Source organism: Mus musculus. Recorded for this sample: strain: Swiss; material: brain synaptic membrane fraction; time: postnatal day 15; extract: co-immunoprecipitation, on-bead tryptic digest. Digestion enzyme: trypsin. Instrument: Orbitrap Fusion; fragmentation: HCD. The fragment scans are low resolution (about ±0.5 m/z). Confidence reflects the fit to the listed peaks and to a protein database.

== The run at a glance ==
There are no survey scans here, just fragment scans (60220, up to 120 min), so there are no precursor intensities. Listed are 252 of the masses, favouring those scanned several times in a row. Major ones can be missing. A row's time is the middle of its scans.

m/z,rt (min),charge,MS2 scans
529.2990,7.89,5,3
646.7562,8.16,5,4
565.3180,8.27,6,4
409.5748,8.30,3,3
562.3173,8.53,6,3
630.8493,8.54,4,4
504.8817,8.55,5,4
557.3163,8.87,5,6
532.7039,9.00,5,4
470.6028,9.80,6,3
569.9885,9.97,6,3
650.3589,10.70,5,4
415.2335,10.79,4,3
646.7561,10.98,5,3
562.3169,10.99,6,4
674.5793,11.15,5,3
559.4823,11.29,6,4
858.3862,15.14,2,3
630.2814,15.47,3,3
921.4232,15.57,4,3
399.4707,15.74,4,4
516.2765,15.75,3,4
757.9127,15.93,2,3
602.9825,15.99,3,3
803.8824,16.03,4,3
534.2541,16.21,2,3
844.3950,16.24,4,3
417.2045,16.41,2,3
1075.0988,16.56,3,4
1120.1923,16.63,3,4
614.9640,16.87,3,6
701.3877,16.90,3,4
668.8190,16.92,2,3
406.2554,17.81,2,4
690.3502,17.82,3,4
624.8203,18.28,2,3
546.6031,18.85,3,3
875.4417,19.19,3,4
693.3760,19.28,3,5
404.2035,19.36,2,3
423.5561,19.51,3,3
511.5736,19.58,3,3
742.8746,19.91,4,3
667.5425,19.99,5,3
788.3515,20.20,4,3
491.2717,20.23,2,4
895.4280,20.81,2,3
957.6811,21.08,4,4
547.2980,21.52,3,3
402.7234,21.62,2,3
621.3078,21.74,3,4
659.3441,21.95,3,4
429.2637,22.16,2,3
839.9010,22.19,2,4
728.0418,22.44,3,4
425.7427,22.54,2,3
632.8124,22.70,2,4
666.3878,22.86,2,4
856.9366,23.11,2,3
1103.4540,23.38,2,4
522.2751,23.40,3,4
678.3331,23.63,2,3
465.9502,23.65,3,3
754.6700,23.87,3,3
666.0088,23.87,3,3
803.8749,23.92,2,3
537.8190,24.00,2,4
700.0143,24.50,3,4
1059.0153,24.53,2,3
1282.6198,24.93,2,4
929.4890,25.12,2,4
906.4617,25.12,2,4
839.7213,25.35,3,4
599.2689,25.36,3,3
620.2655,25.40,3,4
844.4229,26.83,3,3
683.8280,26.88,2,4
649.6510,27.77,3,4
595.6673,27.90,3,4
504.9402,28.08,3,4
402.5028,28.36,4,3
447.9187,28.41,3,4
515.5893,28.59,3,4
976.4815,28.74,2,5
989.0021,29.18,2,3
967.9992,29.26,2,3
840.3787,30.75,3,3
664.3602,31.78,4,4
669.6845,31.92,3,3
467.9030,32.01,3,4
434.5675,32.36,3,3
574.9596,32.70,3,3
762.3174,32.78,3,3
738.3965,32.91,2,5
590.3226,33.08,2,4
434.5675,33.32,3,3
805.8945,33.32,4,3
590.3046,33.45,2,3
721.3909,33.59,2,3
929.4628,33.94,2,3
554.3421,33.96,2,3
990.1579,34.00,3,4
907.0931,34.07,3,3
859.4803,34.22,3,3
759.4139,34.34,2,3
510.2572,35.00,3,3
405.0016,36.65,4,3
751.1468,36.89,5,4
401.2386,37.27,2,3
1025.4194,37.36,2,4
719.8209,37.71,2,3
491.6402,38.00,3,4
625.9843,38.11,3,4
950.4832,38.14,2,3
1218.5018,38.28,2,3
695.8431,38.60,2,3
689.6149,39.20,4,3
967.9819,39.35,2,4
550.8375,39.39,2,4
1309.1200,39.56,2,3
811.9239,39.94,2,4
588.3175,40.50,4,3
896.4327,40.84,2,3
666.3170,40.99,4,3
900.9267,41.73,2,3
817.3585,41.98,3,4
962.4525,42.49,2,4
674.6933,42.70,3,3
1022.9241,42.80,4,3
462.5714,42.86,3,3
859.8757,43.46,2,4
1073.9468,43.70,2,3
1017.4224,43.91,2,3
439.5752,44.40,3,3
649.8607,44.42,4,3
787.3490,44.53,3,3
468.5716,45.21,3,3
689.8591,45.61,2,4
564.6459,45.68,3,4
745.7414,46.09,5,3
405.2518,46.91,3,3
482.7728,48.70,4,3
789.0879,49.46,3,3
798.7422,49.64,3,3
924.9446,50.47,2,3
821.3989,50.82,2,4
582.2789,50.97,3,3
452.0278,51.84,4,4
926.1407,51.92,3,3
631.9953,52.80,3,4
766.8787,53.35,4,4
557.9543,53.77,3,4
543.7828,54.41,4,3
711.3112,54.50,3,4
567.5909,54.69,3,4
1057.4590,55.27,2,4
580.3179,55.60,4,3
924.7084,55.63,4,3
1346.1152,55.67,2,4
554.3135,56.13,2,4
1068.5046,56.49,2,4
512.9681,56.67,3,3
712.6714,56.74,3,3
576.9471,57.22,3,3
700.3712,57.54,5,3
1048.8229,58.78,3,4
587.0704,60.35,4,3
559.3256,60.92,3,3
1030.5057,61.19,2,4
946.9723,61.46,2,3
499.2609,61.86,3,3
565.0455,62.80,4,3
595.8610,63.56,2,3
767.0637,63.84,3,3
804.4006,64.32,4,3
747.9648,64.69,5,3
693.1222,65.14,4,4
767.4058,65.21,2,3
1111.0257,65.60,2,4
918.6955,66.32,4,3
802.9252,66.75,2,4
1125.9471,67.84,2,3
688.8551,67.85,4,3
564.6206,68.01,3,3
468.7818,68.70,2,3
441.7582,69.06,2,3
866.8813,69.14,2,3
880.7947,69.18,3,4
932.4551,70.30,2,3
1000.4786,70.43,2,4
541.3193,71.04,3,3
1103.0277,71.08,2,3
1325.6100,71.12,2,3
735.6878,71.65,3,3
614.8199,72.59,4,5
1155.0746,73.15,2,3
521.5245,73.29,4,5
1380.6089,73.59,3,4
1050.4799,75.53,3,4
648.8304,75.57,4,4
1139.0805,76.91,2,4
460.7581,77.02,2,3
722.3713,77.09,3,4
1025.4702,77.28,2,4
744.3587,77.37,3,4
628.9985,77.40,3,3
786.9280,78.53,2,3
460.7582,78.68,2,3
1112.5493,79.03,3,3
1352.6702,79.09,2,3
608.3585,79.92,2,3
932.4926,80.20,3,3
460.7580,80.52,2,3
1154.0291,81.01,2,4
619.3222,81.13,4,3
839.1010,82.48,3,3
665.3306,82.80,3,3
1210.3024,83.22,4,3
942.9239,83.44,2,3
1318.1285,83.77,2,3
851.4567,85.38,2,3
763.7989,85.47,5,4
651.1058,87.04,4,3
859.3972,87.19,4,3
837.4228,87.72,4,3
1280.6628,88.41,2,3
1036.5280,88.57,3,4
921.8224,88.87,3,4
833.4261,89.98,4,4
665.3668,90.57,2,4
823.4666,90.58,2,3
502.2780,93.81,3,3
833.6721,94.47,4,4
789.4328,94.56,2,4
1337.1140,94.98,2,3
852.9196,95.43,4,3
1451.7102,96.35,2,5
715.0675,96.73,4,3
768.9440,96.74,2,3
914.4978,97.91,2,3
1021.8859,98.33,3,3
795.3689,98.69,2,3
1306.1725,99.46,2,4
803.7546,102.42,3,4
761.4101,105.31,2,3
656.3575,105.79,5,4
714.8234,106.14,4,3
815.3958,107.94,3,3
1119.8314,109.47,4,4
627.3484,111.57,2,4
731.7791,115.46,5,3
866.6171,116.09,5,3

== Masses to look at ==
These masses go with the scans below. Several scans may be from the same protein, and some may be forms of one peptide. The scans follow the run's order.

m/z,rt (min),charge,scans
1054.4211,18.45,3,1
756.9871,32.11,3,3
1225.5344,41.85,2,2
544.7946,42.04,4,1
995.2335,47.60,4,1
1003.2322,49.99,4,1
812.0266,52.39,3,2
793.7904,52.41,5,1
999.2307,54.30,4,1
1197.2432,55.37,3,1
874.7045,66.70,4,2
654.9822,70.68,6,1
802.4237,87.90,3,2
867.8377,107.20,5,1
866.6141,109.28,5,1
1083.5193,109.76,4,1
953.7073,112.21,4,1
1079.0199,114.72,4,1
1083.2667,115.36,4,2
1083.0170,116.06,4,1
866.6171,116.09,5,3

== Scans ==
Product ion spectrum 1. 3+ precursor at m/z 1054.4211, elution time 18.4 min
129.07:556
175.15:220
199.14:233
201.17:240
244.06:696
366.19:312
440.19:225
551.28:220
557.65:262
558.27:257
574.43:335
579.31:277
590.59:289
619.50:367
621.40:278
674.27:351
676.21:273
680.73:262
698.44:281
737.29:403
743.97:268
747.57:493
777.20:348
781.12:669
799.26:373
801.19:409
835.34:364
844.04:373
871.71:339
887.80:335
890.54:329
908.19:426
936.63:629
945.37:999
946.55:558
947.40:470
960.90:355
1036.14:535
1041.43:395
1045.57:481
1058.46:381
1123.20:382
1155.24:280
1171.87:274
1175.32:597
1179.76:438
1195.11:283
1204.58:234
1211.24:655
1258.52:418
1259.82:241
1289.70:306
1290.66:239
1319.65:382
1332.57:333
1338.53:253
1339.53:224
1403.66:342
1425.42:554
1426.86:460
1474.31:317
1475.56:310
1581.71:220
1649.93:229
Leading candidate: MKGFSSSESESTSESSSSDSEDSETEMAPK as its M+1 isotope [90%]
Source protein: Bromodomain-containing protein 4 (Brd4, Q9ESU6)
Assigned peaks:
y1-H2O 129.07
y2 244.06
b5 551.28
y5-NH3 558.27
b11++ 579.31
y6 676.21
b15++ 781.12
y16++ 844.04
y17++ 908.19
b12 1258.52
y12 1338.53
y12 13C 1339.53
y13 1425.42

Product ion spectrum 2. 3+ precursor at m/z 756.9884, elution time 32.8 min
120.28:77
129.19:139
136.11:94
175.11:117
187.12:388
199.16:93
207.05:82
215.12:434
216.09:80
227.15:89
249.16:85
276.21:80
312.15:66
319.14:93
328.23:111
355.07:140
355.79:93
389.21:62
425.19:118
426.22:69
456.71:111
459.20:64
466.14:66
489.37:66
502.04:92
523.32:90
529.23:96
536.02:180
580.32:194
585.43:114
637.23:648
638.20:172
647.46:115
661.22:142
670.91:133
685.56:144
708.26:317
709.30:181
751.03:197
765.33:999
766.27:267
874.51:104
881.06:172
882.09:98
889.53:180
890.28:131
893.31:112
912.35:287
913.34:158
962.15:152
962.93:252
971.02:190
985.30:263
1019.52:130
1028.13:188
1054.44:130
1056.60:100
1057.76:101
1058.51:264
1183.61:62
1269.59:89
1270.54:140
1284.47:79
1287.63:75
Leading candidate: SGGGGGRFSSC[Dioxidation]GGGGGSFGAGGGFGSR [70%]
Source protein: Keratin, type II cytoskeletal 1 (KRT1, P04264, Homo sapiens) (or a close relative), a common contaminant, if the peptide is right
Assigned peaks:
y1 175.11
b6++ 187.12
y3 319.14
b6-H2O 355.07
y10++ 456.71
y4 466.14
y5 523.32
b7 529.23
y6 580.32
y7 637.23
y7 13C 638.20
y8 708.26
y8 13C 709.30
prec-H2O+++ 751.03
y9 765.33
y9 13C 766.27
b23-H2O++ 893.31
y10 912.35
y10 13C 913.34
b11 985.30
b16 1270.54
y16 1284.47

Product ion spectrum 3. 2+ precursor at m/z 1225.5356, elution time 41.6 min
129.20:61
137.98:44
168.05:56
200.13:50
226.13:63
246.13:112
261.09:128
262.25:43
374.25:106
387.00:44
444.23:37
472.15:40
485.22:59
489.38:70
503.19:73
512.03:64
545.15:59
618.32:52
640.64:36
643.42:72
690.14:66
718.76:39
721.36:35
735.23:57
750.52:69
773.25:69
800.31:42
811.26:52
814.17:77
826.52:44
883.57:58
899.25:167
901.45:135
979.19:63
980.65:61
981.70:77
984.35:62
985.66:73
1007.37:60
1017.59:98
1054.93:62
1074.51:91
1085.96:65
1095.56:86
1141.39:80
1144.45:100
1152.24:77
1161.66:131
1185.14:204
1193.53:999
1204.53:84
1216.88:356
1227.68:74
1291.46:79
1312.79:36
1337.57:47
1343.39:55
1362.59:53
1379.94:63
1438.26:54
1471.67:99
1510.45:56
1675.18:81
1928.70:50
Leading candidate: NMQDM[Oxidation]VEDYRNKYEDEINK [99%]
Source protein: Keratin, type II cytoskeletal 1 (KRT1, P04264, Homo sapiens) (or a close relative), a common contaminant
Assigned peaks:
y1-H2O 129.20
b2 246.13
y2 261.09
y3 or b3 374.25
b4-NH3 472.15
y4-H2O 485.22
b4 489.38
y4 503.19
y5 618.32
b6 735.23
b8 979.19
y15++ 981.70
b17++ 1095.56
prec-H2O++ 1216.88
y10-NH3 1291.46
y11 1471.67

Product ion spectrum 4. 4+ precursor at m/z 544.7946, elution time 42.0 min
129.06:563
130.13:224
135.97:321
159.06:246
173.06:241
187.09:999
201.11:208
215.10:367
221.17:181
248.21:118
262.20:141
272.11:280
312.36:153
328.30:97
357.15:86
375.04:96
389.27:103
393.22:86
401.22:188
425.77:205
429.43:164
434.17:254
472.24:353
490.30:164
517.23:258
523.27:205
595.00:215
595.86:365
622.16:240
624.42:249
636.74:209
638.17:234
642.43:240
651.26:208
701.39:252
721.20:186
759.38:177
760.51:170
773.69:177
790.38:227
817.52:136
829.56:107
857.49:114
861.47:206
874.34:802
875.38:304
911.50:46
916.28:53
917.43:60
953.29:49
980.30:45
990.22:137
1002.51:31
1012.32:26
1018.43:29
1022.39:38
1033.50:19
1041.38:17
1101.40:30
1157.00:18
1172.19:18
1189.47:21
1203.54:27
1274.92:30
Leading candidate: not identified

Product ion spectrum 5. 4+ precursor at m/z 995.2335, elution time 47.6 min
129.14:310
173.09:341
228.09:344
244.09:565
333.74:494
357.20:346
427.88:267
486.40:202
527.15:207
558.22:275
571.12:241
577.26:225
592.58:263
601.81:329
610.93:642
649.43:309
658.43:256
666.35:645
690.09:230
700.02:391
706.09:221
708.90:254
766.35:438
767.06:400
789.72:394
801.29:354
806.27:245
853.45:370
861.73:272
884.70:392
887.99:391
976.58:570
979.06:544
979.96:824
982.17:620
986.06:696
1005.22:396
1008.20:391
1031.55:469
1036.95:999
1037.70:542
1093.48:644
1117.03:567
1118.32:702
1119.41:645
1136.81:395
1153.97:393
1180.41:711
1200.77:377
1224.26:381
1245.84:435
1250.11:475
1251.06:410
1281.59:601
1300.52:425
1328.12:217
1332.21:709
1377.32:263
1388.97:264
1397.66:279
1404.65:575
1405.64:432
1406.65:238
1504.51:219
Leading candidate: AFRSDSHGLGSSLTDSSSLGVGASCRPSSQPIM[Oxidation]SQNLPK [90%]
Source protein: SLIT-ROBO Rho GTPase-activating protein 2 (Srgap2, Q91Z67)
Assigned peaks:
y1-H2O 129.14
y2 244.09
y3 357.20
b9++ 486.40
b11++ 558.22
b5 577.26
b12++ 601.81
b13++ 658.43
b14++ 708.90
b15++ 766.35
b7 801.29
b17++ 853.45
b20++ 982.17
b21++ 1031.55
y20++ 1036.95
y21++ 1093.48
y23++ 1180.41
y24++ 1224.26
b37+++ 1245.84
y25++ 1281.59
y26++ 1332.21
y27++ 1388.97
b29++ 1404.65
y30++ 1504.51

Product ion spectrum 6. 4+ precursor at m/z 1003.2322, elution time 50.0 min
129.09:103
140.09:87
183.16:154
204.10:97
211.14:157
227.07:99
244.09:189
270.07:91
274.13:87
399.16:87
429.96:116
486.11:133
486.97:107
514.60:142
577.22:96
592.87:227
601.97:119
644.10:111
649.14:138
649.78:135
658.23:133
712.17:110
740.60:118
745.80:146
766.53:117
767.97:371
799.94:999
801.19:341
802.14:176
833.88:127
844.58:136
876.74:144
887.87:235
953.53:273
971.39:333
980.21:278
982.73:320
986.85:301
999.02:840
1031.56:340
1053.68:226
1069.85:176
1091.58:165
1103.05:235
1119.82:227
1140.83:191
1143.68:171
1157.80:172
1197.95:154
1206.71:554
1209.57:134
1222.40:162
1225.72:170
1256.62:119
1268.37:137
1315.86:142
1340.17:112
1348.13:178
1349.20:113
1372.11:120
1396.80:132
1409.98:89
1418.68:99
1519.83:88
Leading candidate: AFRSDSHGLGSSLTDSSSLGVGASC[Dioxidation]RPSSQPIM[Oxidation]SQNLPK [30%]
Source protein: SLIT-ROBO Rho GTPase-activating protein 2 (Srgap2, Q91Z67), if the peptide is right
Assigned peaks:
y1-H2O 129.09
y2-NH3 227.07
y2 244.09
b8++ 429.96
b9++ 486.11
b10++ 514.60
b5 577.22
b12++ 601.97
b13++ 658.23
b15++ 766.53
y14++ 799.94
b19++ or b9-H2O 953.53
b9 971.39
prec-H2O++++ 999.02
b21++ 1031.56
b25++ 1206.71
y26++ 1348.13

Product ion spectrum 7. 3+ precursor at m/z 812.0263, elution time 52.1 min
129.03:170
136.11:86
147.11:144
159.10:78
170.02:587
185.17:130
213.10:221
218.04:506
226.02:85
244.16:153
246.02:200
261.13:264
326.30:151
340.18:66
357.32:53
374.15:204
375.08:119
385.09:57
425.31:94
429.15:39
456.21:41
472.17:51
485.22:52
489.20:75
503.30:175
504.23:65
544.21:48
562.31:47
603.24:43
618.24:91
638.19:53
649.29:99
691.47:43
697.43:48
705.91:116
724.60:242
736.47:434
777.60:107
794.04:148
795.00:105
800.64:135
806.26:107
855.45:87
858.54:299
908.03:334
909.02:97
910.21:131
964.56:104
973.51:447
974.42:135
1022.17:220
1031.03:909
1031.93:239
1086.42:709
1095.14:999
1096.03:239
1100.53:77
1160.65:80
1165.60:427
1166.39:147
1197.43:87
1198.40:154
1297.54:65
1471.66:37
Compared with scan 3, the neutral mass is about 16.00 Da lighter. Shared peaks include that scan's b2, b4, y2, y4, y5 and y11. Shifted by that mass, divided by the ion's charge: scan 3's y15++ to 973.51.
Leading candidate: NMQDMVEDYRNKYEDEINK [99%]
Source protein: Keratin, type II cytoskeletal 1 (KRT1, P04264, Homo sapiens) (or a close relative), a common contaminant
Assigned peaks:
y1-H2O 129.03
immonium Y 136.11
y1 147.11
a2 218.04
b2 246.02
y2 261.13
b3 or y3 374.15
y9+++ 385.09
y7++ 456.21
b4-NH3 472.17
y4-H2O 485.22
b4 489.20
y4 503.30
y4 13C 504.23
b5-NH3 603.24
y5 618.24
y15+++ 649.29
y11++ 736.47
y12++ 794.04
prec-H2O+++ 806.26
y13++ 858.54
y14++ 908.03
y15-H2O++ 964.56
y15++ 973.51
y16-H2O++ or b16-H2O++ 1022.17
b16++ or y16++ 1031.03
y17-H2O++ or y17-NH3++ 1086.42
y17++ 1095.14
y18++ 1160.65
y11 1471.66

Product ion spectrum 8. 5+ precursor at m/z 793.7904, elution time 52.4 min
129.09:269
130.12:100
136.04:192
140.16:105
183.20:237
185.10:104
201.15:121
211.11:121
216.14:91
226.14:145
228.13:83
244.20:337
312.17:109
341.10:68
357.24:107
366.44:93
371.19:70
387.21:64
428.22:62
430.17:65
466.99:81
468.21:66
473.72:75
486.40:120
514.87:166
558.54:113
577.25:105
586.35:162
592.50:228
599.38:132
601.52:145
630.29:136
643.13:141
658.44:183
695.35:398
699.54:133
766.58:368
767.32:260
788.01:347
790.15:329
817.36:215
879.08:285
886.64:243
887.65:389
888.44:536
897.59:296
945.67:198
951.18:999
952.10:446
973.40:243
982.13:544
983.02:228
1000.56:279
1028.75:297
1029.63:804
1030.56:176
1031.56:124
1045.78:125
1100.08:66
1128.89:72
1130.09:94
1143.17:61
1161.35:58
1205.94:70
Leading candidate: AFRSDSHGLGSSLTDSSSLGVGASCRPSSQPIMSQNLPK as its M+3 isotope [85%]
Source protein: SLIT-ROBO Rho GTPase-activating protein 2 (Srgap2, Q91Z67)
Assigned peaks:
y1-H2O 129.09
b2-H2O 201.15
y2-H2O 226.14
y2 244.20
y3 357.24
b8++ 430.17
b9++ 486.40
b11++ 558.54
b5 577.25
y5 599.38
b13++ 658.44
b15++ 766.58
y7 817.36
y18++ 951.18
b20++ 982.13
y19++ or a10 1000.56
b24-H2O++ 1130.09

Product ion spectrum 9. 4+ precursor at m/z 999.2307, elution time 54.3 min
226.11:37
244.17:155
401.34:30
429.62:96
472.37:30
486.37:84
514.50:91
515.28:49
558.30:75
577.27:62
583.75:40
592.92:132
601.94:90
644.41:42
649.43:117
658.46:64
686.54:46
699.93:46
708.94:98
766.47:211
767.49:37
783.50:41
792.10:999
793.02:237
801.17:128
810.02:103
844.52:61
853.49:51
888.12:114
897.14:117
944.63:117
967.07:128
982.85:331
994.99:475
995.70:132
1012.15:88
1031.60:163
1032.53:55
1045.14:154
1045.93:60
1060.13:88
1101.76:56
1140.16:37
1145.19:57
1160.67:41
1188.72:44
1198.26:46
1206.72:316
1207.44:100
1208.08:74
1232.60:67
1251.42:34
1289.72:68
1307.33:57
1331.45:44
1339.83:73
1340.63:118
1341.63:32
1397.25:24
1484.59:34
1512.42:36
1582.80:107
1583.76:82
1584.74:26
Against scan 5, the neutral mass is about 15.99 Da heavier. Recurring here: that scan's b11++, b12++, b13++, b14++, b15++, b17++, b21++ and y2. Moved by the same mass, divided by the ion's charge: that scan's y20++ to 1045.14, y21++ to 1101.76, y23++ to 1188.72, y25++ to 1289.72, y26++ to 1340.63.
Leading candidate: AFRSDSHGLGSSLTDSSSLGVGASC[Dioxidation]RPSSQPIMSQNLPK [55%] or AFRSDSHGLGSSLTDSSSLGVGASCRPSSQPIM[Dioxidation]SQNLPK [25%]
Source protein: SLIT-ROBO Rho GTPase-activating protein 2 (Srgap2, Q91Z67), if the peptide is right
Assigned peaks (top candidate):
y2-H2O 226.11
y2 244.17
b7++ 401.34
b8++ 429.62
b9++ 486.37
y9++ or b10++ 514.50
b11++ 558.30
b5 577.27
b12-H2O++ 592.92
b12++ 601.94
b13++ 658.46
y6 686.54
b14++ 708.94
b15++ 766.47
y14++ 792.10
b7 801.17
b16++ 810.02
b17++ 853.49
b18++ 897.14
b19-H2O++ 944.63
y18++ 967.07
prec-H2O++++ 994.99
b21++ 1031.60
y20++ 1045.14
b22++ or b32+++ 1060.13
y21++ 1101.76
y22++ 1145.19
y23++ 1188.72
b25++ 1206.72
y36+++ or b36-H2O+++ 1207.44
y25++ 1289.72
y26++ 1340.63
y30++ 1512.42
y14 1582.80
y14 13C 1583.76

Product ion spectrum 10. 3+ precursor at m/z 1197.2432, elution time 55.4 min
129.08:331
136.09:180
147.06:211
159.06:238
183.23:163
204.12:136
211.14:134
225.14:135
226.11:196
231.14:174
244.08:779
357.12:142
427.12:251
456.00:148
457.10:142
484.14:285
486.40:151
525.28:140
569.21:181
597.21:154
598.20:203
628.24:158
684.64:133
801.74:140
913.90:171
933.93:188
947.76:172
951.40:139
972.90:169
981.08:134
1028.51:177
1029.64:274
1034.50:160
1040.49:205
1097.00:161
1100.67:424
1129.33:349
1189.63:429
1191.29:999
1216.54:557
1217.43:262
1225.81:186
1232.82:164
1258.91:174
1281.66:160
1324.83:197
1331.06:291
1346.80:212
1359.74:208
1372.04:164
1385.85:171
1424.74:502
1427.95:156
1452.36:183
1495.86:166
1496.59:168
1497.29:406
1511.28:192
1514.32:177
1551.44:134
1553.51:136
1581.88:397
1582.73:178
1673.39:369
Leading candidate: SDSHGLGSSLTDSSSLGVGASCRPSSQPIMSQN[Deamidated]LPK as its M+1 isotope [65%] or SDSHGLGSSLTDSSSLGVGASCRPSSQPIMSQ[Deamidated]NLPK as its M+1 isotope [20%] or SDSHGLGSSLTDSSSLGVGASCRPSSQ[Deamidated]PIMSQNLPK as its M+1 isotope [5%]
Source protein: SLIT-ROBO Rho GTPase-activating protein 2 (Srgap2, Q91Z67)
Assigned peaks (top candidate):
y1-H2O 129.08
y1 147.06
y2-H2O 226.11
y2 244.08
y3 357.12
b4 427.12
b5 484.14
a6 569.21
b6 597.21
y18++ 951.40
y9 1028.51
y20++ 1029.64
y33+++ 1100.67
y24++ 1216.54
y26++ 1324.83
y28++ 1424.74
y30++ 1496.59
y31++ 1553.51
y32++ 1581.88
b34++ 1673.39

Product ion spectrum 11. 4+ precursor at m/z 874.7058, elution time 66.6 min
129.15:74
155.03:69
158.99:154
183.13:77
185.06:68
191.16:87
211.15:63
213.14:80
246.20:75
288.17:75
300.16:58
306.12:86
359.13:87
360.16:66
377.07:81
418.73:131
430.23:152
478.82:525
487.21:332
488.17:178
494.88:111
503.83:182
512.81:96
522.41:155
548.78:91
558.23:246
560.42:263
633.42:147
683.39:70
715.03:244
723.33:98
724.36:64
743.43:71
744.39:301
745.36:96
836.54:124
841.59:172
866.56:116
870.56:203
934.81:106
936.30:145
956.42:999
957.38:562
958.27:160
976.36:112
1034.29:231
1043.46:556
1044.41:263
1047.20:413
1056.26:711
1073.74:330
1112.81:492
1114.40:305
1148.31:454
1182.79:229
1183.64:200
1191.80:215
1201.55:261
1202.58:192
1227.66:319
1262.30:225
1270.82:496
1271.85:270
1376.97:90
Leading candidate: GRTPPTLLSTLQYPRPSSGTLASASPDWAGPGTR [99%]
Source protein: Disabled homolog 2-interacting protein (Dab2ip, Q3UHC7)
Assigned peaks:
immonium W 158.99
b5-H2O++ 246.20
b6++ 306.12
b8++ 418.73
y4 430.23
y9++ 478.82
y5 487.21
b10++ 512.81
y10++ 522.41
y6 558.23
b12++ 633.42
b13++ 715.03
b7 723.33
y7 744.39
y7 13C 745.36
b8 836.54
b15++ 841.59
prec-H2O++++ 870.56
y9 956.42
y9 13C 957.38
y21++ 1034.29
y10 1043.46
y10 13C 1044.41
b20-H2O++ 1047.20
b20++ 1056.26
b21++ 1112.81
y11 1114.40
b22++ 1148.31
b23-H2O++ 1182.79
b23++ 1191.80
y12 1201.55
y12 13C 1202.58
b24++ 1227.66
b25++ 1270.82
b27++ 1376.97

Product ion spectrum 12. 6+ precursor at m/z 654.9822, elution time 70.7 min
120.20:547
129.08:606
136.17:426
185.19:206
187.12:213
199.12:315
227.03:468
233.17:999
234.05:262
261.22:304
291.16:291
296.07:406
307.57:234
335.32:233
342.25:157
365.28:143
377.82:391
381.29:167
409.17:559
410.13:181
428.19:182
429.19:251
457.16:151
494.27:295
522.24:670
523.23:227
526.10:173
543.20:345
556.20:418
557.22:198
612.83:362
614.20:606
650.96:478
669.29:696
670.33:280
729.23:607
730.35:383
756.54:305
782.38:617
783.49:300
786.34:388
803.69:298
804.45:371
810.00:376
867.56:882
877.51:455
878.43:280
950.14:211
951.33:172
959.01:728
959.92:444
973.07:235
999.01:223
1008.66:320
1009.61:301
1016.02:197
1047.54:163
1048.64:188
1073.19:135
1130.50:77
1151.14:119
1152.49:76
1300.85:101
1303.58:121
Leading candidate: FISAHLIPESDNPEDDKVYFFFRENAIDGEHSGK as its M+1 isotope [85%]
Source protein: Semaphorin-3A (Sema3a, O08665)
Assigned peaks:
y1-H2O 129.08
immonium Y 136.17
y2-NH3 187.12
a2 233.17
b2 261.22
y3 291.16
y6++ 307.57
b6++ 335.32
y7++ 365.28
y4 428.19
y9++ 457.16
b5 556.20
y5 557.22
y6 614.20
b6 669.29
b6 13C 670.33
y7 729.23
b7 782.38
b7 13C 783.49
y22+++ 867.56
y15++ 877.51
y16++ 959.01
y25+++ 973.07
y17++ 1008.66
y26+++ 1016.02
y19++ 1130.50
y22++ 1300.85

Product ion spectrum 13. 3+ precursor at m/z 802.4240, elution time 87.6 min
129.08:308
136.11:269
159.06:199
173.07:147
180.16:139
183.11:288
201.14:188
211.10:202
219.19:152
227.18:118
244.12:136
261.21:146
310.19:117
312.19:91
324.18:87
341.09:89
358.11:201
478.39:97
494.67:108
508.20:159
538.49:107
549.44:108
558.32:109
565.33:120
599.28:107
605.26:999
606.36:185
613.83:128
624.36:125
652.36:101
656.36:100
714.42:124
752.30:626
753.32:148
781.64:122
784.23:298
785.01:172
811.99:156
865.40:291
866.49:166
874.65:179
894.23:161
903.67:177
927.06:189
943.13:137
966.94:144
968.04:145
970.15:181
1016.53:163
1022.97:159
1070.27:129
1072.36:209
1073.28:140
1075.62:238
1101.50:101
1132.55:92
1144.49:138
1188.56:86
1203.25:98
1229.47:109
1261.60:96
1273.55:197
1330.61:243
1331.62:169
Leading candidate: NDQLLREFQEGPLLFPPTYK [99%]
Source protein: Inositol polyphosphate 5-phosphatase K (Inpp5k, Q8C5L6)
Assigned peaks:
y1-H2O 129.08
immonium Y 136.11
y2 310.19
b3-NH3 341.09
b3 358.11
y4 508.20
y9++ 538.49
y5 605.26
y5 13C 606.36
b12++ 714.42
y6 752.30
y6 13C 753.32
y7 865.40
y7 13C 866.49
y16++ 968.04
b8 1016.53
y9 1075.62
y10 1132.55
b9 1144.49
y11 1261.60
b10 1273.55
b11 1330.61
b11 13C 1331.62

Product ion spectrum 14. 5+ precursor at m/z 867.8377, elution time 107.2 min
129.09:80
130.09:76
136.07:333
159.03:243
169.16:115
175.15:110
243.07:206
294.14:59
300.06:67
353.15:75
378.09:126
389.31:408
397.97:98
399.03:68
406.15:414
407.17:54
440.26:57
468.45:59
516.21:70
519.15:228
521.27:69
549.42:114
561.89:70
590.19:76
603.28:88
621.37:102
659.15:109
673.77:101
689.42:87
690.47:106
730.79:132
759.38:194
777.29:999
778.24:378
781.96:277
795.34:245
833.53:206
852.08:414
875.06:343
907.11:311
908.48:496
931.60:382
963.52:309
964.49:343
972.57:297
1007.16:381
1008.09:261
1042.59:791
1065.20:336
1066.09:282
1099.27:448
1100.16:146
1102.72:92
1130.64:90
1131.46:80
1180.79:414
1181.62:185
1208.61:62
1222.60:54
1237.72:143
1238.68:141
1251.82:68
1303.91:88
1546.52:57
Leading candidate: QGPSPVSPNALDRTAAWLLTMNAQLLEDEGLGPDPPHRDR [90%]
Source protein: Disabled homolog 2-interacting protein (Dab2ip, Q3UHC7)
Assigned peaks:
immonium W 159.03
b2-NH3 169.16
y1 175.15
b4-NH3 353.15
y6++ 389.31
b10++ 468.45
y13++ 730.79
y6-H2O 759.38
y6 777.29
y6 13C 778.24
b16++ or y21-H2O+++ 781.96
y14++ 795.34
y15++ 852.08
b17++ 875.06
y16++ 908.48
b18++ 931.60
y19++ 1065.20
y20++ 1130.64
y21++ 1180.79
y22++ 1237.72

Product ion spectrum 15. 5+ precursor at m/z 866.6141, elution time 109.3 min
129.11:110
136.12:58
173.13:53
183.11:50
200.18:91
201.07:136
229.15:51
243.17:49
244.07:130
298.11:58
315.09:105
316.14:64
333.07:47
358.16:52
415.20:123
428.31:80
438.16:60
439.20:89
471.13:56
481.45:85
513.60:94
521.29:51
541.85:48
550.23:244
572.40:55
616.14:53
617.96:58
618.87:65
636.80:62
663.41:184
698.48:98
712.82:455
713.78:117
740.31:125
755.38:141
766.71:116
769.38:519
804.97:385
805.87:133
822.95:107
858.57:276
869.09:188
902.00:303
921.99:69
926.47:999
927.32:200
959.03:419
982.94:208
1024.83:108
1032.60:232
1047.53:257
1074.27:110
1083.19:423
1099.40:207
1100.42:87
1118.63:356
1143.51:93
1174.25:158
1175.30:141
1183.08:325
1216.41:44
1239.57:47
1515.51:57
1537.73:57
Leading candidate: SFNNHRPMDPEVIAQDIEATM[Oxidation]NSALNELQELERQSSAK [90%]
Source protein: SLIT-ROBO Rho GTPase-activating protein 2 (Srgap2, Q91Z67)
Assigned peaks:
y1-H2O 129.11
y2-H2O 200.18
y2-NH3 201.07
b9++ 550.23
b11++ 663.41
b12++ 712.82
y13++ 766.71
b13++ 769.38
b14++ or b21+++ 804.97
y14++ 822.95
y15++ 858.57
b15++ 869.09
y16++ or y24-H2O+++ 902.00
b16++ 926.47
y17++ 959.03
b17++ 982.94
y18++ 1032.60
y9 1047.53
y19++ or b19++ 1083.19
b9 1099.40
b9 13C 1100.42
y20++ 1118.63
y21-H2O++ 1174.25
y21++ 1183.08
y22++ 1239.57
b13 1537.73

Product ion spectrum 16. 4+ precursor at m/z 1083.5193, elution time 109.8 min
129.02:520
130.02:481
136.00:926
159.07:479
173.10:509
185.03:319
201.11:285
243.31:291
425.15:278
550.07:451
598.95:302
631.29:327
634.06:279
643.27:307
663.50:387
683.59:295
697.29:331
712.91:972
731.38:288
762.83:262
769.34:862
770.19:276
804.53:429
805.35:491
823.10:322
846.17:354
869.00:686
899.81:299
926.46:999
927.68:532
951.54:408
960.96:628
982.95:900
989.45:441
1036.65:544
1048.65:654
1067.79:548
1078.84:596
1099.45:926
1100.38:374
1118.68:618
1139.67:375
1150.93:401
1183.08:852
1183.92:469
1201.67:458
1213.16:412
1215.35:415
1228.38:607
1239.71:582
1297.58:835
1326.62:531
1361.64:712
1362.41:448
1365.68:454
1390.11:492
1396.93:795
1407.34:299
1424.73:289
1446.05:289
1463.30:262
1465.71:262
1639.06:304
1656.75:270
Leading candidate: SFNNHRPMDPEVIAQDIEATM[Oxidation]NSALNELQELERQSSAK as its M+2 isotope [85%]
Source protein: SLIT-ROBO Rho GTPase-activating protein 2 (Srgap2, Q91Z67)
Assigned peaks:
y1-H2O 129.02
y2-NH3 201.11
b10++ 598.95
b11++ 663.50
b12++ 712.91
b13++ 769.34
y7 805.35
y14++ 823.10
b15++ 869.00
b16++ 926.46
b17++ 982.95
prec-H2O++++ 1078.84
b9 1099.45
b9 13C 1100.38
y20++ 1118.68
y21++ 1183.08
y22++ 1239.71
y24++ 1361.64
y25++ 1396.93
b12 1424.73

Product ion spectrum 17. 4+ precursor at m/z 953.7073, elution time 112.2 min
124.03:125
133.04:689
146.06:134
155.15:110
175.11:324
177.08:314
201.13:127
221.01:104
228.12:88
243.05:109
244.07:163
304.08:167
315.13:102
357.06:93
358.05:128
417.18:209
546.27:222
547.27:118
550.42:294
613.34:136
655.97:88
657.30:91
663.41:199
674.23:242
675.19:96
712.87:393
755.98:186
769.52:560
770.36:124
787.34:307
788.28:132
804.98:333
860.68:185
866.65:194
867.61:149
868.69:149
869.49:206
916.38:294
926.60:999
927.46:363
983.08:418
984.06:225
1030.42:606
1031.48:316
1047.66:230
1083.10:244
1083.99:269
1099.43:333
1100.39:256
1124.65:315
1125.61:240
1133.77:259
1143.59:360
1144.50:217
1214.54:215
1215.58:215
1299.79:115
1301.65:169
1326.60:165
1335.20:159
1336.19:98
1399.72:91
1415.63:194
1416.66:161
Relative to scan 15, this peptide measures about 517.23 Da lighter. Shared peaks include that scan's b9, b9++, b11++, b12++, b13++, b16++ and b17++.
Leading candidate: SFNNHRPMDPEVIAQDIEATMNSALNELQELER [99%]
Source protein: SLIT-ROBO Rho GTPase-activating protein 2 (Srgap2, Q91Z67)
Assigned peaks:
y1 175.11
y2 304.08
y3 417.18
y4 546.27
b9++ 550.42
y5-NH3 657.30
b11++ 663.41
y5 674.23
y5 13C 675.19
b12++ 712.87
b20+++ 755.98
b13++ 769.52
y6 787.34
y6 13C 788.28
b14++ 804.98
b23+++ 866.65
y7 916.38
b16++ 926.60
b17++ 983.08
y8 1030.42
y8 13C 1031.48
b18++ 1047.66
b19++ 1083.10
b9 1099.43
b9 13C 1100.39
b20-H2O++ 1124.65
b20++ 1133.77
y9 1143.59
y9 13C 1144.50
y10 1214.54
b23++ or y23-H2O++ 1299.79
y11 1301.65
b24++ 1335.20
y12 1415.63
y12 13C 1416.66

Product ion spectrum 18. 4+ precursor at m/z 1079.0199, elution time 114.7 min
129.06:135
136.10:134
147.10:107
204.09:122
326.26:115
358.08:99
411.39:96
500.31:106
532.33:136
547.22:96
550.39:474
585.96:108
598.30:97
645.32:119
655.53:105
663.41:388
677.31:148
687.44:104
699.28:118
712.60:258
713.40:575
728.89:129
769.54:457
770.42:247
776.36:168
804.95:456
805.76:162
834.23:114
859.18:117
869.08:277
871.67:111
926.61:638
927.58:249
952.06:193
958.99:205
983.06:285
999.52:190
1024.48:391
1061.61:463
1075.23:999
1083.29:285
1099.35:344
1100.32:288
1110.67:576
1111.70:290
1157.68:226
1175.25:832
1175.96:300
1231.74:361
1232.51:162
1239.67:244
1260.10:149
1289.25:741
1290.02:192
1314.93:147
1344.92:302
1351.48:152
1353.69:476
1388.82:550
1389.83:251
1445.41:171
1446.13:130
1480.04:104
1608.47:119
Compared with scan 15, the neutral mass is about 15.98 Da lighter. The peaks in common include scan 15's b9, b9++, b11++, b12++, b13++, b15++, b17++ and y17++. Moved by the same mass, divided by the ion's charge: that scan's y18++ to 1024.48, y22++ to 1231.74.
Leading candidate: SFNNHRPMDPEVIAQDIEATMNSALNELQELERQSSAK [90%]
Source protein: SLIT-ROBO Rho GTPase-activating protein 2 (Srgap2, Q91Z67)
Assigned peaks:
y1 147.10
b9++ 550.39
b11++ 663.41
b12++ 712.60
b13++ 769.54
b14++ or y7 804.95
b15++ 869.08
b16++ or y25+++ 926.61
y17++ 958.99
b17++ 983.06
y18++ 1024.48
y19++ 1075.23
b19++ 1083.29
b9 1099.35
b9 13C 1100.32
y20++ or y30+++ 1110.67
y10 or y21++ 1175.25
y22++ 1231.74
y23++ 1289.25
y25++ 1388.82
y26++ 1445.41
b14 1608.47

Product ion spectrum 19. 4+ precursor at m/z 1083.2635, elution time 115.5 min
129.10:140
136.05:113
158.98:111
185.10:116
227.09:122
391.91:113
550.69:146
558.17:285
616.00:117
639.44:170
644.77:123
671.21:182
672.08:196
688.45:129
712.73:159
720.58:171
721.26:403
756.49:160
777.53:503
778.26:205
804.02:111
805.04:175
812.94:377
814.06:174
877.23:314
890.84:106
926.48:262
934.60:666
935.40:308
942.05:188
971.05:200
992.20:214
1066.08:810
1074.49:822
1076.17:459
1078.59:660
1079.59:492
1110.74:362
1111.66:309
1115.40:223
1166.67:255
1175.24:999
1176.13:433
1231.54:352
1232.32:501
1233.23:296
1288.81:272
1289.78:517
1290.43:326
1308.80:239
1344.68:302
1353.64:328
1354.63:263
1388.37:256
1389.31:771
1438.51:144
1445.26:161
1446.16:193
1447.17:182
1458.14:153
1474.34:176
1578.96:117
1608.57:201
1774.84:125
Leading candidate: SFNNHRPM[Oxidation]DPEVIAQDIEATMN[Deamidated]SALNELQELERQSSAK [30%] or SFNNHRPM[Oxidation]DPEVIAQDIEATMNSALN[Deamidated]ELQELERQSSAK [25%] or SFNNHRPM[Oxidation]DPEVIAQ[Deamidated]DIEATMNSALNELQELERQSSAK [15%]
Source protein: SLIT-ROBO Rho GTPase-activating protein 2 (Srgap2, Q91Z67), if the peptide is right
Assigned peaks (top candidate):
y1-H2O 129.10
b9++ 558.17
y11++ 644.77
b11++ 671.21
b12++ 721.26
b6 756.49
b13++ 777.53
b14++ 812.94
b15++ 877.23
y25+++ 926.48
b16++ 934.60
y20++ or y30+++ 1110.74
b9 1115.40
y21-H2O++ 1166.67
y22++ 1232.32
y11 1288.81
y23++ 1289.78
y34+++ 1290.43
y24++ 1353.64
y25++ 1389.31
y26++ 1446.16
y29++ 1608.57

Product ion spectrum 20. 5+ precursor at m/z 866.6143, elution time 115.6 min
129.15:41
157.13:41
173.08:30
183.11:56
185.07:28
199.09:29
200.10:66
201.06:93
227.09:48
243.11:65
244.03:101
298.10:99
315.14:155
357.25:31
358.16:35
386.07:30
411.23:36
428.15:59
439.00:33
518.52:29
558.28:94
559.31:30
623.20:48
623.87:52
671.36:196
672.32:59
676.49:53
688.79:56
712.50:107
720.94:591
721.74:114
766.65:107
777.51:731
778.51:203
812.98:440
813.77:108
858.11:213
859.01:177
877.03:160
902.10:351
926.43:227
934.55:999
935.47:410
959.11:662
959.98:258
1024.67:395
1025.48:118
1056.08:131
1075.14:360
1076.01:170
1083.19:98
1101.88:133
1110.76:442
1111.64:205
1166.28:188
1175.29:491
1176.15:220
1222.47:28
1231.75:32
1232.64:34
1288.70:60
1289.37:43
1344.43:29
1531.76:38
Compared with scan 18, this peptide measures about 15.98 Da heavier. Recurring here: that scan's y17++, y18++, y19++, y22++ and y23++. Shifted by that mass, divided by the ion's charge: that scan's b9++ to 558.28, b11++ to 671.36, b12++ to 720.94, b13++ to 777.51, b15++ to 877.03.
Leading candidate: SFNNHRPM[Oxidation]DPEVIAQDIEATMNSALNELQELERQSSAK [90%]
Source protein: SLIT-ROBO Rho GTPase-activating protein 2 (Srgap2, Q91Z67)
Assigned peaks:
y1-H2O 129.15
y2-H2O 200.10
y2-NH3 201.06
b9++ 558.28
b11++ 671.36
y6 676.49
b12++ 720.94
y13++ 766.65
b13++ 777.51
b14++ 812.98
b15++ 877.03
y16++ 902.10
y25+++ 926.43
b16++ 934.55
y17++ 959.11
y18++ 1024.67
y19++ 1075.14
y20-H2O++ or y20-NH3++ 1101.88
y20++ or y30+++ 1110.76
y21-H2O++ 1166.28
y21++ 1175.29
y22++ 1231.75
y11 1288.70
y23++ 1289.37
y13 1531.76

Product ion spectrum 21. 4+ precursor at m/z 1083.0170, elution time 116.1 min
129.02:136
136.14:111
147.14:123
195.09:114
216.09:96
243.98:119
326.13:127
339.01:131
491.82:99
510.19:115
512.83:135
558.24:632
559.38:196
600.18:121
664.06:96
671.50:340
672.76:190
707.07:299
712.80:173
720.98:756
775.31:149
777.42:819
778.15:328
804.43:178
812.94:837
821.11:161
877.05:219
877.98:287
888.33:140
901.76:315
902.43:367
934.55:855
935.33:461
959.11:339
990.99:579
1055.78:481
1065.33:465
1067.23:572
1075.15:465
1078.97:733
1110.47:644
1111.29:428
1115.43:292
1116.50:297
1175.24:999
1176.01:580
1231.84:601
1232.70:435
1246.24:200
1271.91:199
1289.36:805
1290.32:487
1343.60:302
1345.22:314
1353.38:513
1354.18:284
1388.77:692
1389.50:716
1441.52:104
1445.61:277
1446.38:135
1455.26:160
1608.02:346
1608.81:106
The same neutral mass as scan 20, at another charge and at about the same time. Recurring here: that scan's b14++, b15++, b16++, y17++, y19++, y21++, y22++ and y23++.
Leading candidate: SFNNHRPM[Oxidation]DPEVIAQDIEATMNSALNELQELERQSSAK [90%]
Source protein: SLIT-ROBO Rho GTPase-activating protein 2 (Srgap2, Q91Z67)
Assigned peaks:
y1-H2O 129.02
y1 147.14
y6++ 339.01
b9++ 558.24
b5 600.18
b11++ 671.50
b12++ 720.98
b13++ 777.42
b14++ 812.94
b15++ 877.05
y24+++ or y16++ 902.43
b16++ 934.55
y17++ 959.11
b17++ 990.99
b18++ 1055.78
y19++ 1075.15
y20++ 1110.47
b9 1115.43
y21++ 1175.24
y22++ 1231.84
y23++ 1289.36
b24++ 1343.60
y24++ 1353.38
y25++ 1388.77
y26++ 1445.61
y29++ 1608.02

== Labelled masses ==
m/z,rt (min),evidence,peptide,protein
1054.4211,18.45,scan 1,MKGFSSSESESTSESSSSDSEDSETEMAPK as its M+1 isotope,Brd4
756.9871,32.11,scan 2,SGGGGGRFSSC[Dioxidation]GGGGGSFGAGGGFGSR (uncertain),"KRT1 of Homo sapiens (or a close relative), a contaminant, if the peptide is right"
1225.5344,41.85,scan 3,NMQDM[Oxidation]VEDYRNKYEDEINK,"KRT1 of Homo sapiens (or a close relative), a contaminant"
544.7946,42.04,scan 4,unassigned,-
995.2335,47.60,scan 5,AFRSDSHGLGSSLTDSSSLGVGASCRPSSQPIM[Oxidation]SQNLPK,Srgap2
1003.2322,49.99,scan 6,AFRSDSHGLGSSLTDSSSLGVGASC[Dioxidation]RPSSQPIM[Oxidation]SQNLPK (only a guess),"Srgap2, if the peptide is right"
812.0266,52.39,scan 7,NMQDMVEDYRNKYEDEINK,"KRT1 of Homo sapiens (or a close relative), a contaminant"
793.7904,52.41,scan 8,AFRSDSHGLGSSLTDSSSLGVGASCRPSSQPIMSQNLPK as its M+3 isotope,Srgap2
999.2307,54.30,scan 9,AFRSDSHGLGSSLTDSSSLGVGASC[Dioxidation]RPSSQPIMSQNLPK (uncertain),"Srgap2, if the peptide is right"
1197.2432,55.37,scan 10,SDSHGLGSSLTDSSSLGVGASCRPSSQPIMSQN[Deamidated]LPK as its M+1 isotope (uncertain),Srgap2
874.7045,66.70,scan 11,GRTPPTLLSTLQYPRPSSGTLASASPDWAGPGTR,Dab2ip
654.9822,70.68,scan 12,FISAHLIPESDNPEDDKVYFFFRENAIDGEHSGK as its M+1 isotope,Sema3a
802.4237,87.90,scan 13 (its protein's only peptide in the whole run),NDQLLREFQEGPLLFPPTYK,Inpp5k (rests on one peptide)
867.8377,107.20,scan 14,QGPSPVSPNALDRTAAWLLTMNAQLLEDEGLGPDPPHRDR,Dab2ip
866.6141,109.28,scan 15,SFNNHRPMDPEVIAQDIEATM[Oxidation]NSALNELQELERQSSAK,Srgap2
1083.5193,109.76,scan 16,SFNNHRPMDPEVIAQDIEATM[Oxidation]NSALNELQELERQSSAK as its M+2 isotope,Srgap2
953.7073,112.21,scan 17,SFNNHRPMDPEVIAQDIEATMNSALNELQELER,Srgap2
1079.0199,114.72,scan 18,SFNNHRPMDPEVIAQDIEATMNSALNELQELERQSSAK,Srgap2
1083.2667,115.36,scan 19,SFNNHRPM[Oxidation]DPEVIAQDIEATMN[Deamidated]SALNELQELERQSSAK (only a guess),"Srgap2, if the peptide is right"
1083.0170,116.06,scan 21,SFNNHRPM[Oxidation]DPEVIAQDIEATMNSALNELQELERQSSAK,Srgap2
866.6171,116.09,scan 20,SFNNHRPM[Oxidation]DPEVIAQDIEATMNSALNELQELERQSSAK,Srgap2

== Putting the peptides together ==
- Scans 5, 8, 10, 15, 16, 17, 18, 20 and 21: 4 peptides of SLIT-ROBO Rho GTPase-activating protein 2 (Srgap2, Q91Z67). These scans cover residues 849-887 and 930-967 of its 1071 residues. Scans 6, 9 and 19 may belong here too.
- Scans 11 and 14: 2 peptides of Disabled homolog 2-interacting protein (Dab2ip, Q3UHC7). These scans cover residues 933-966 and 989-1028 of its 1189 residues.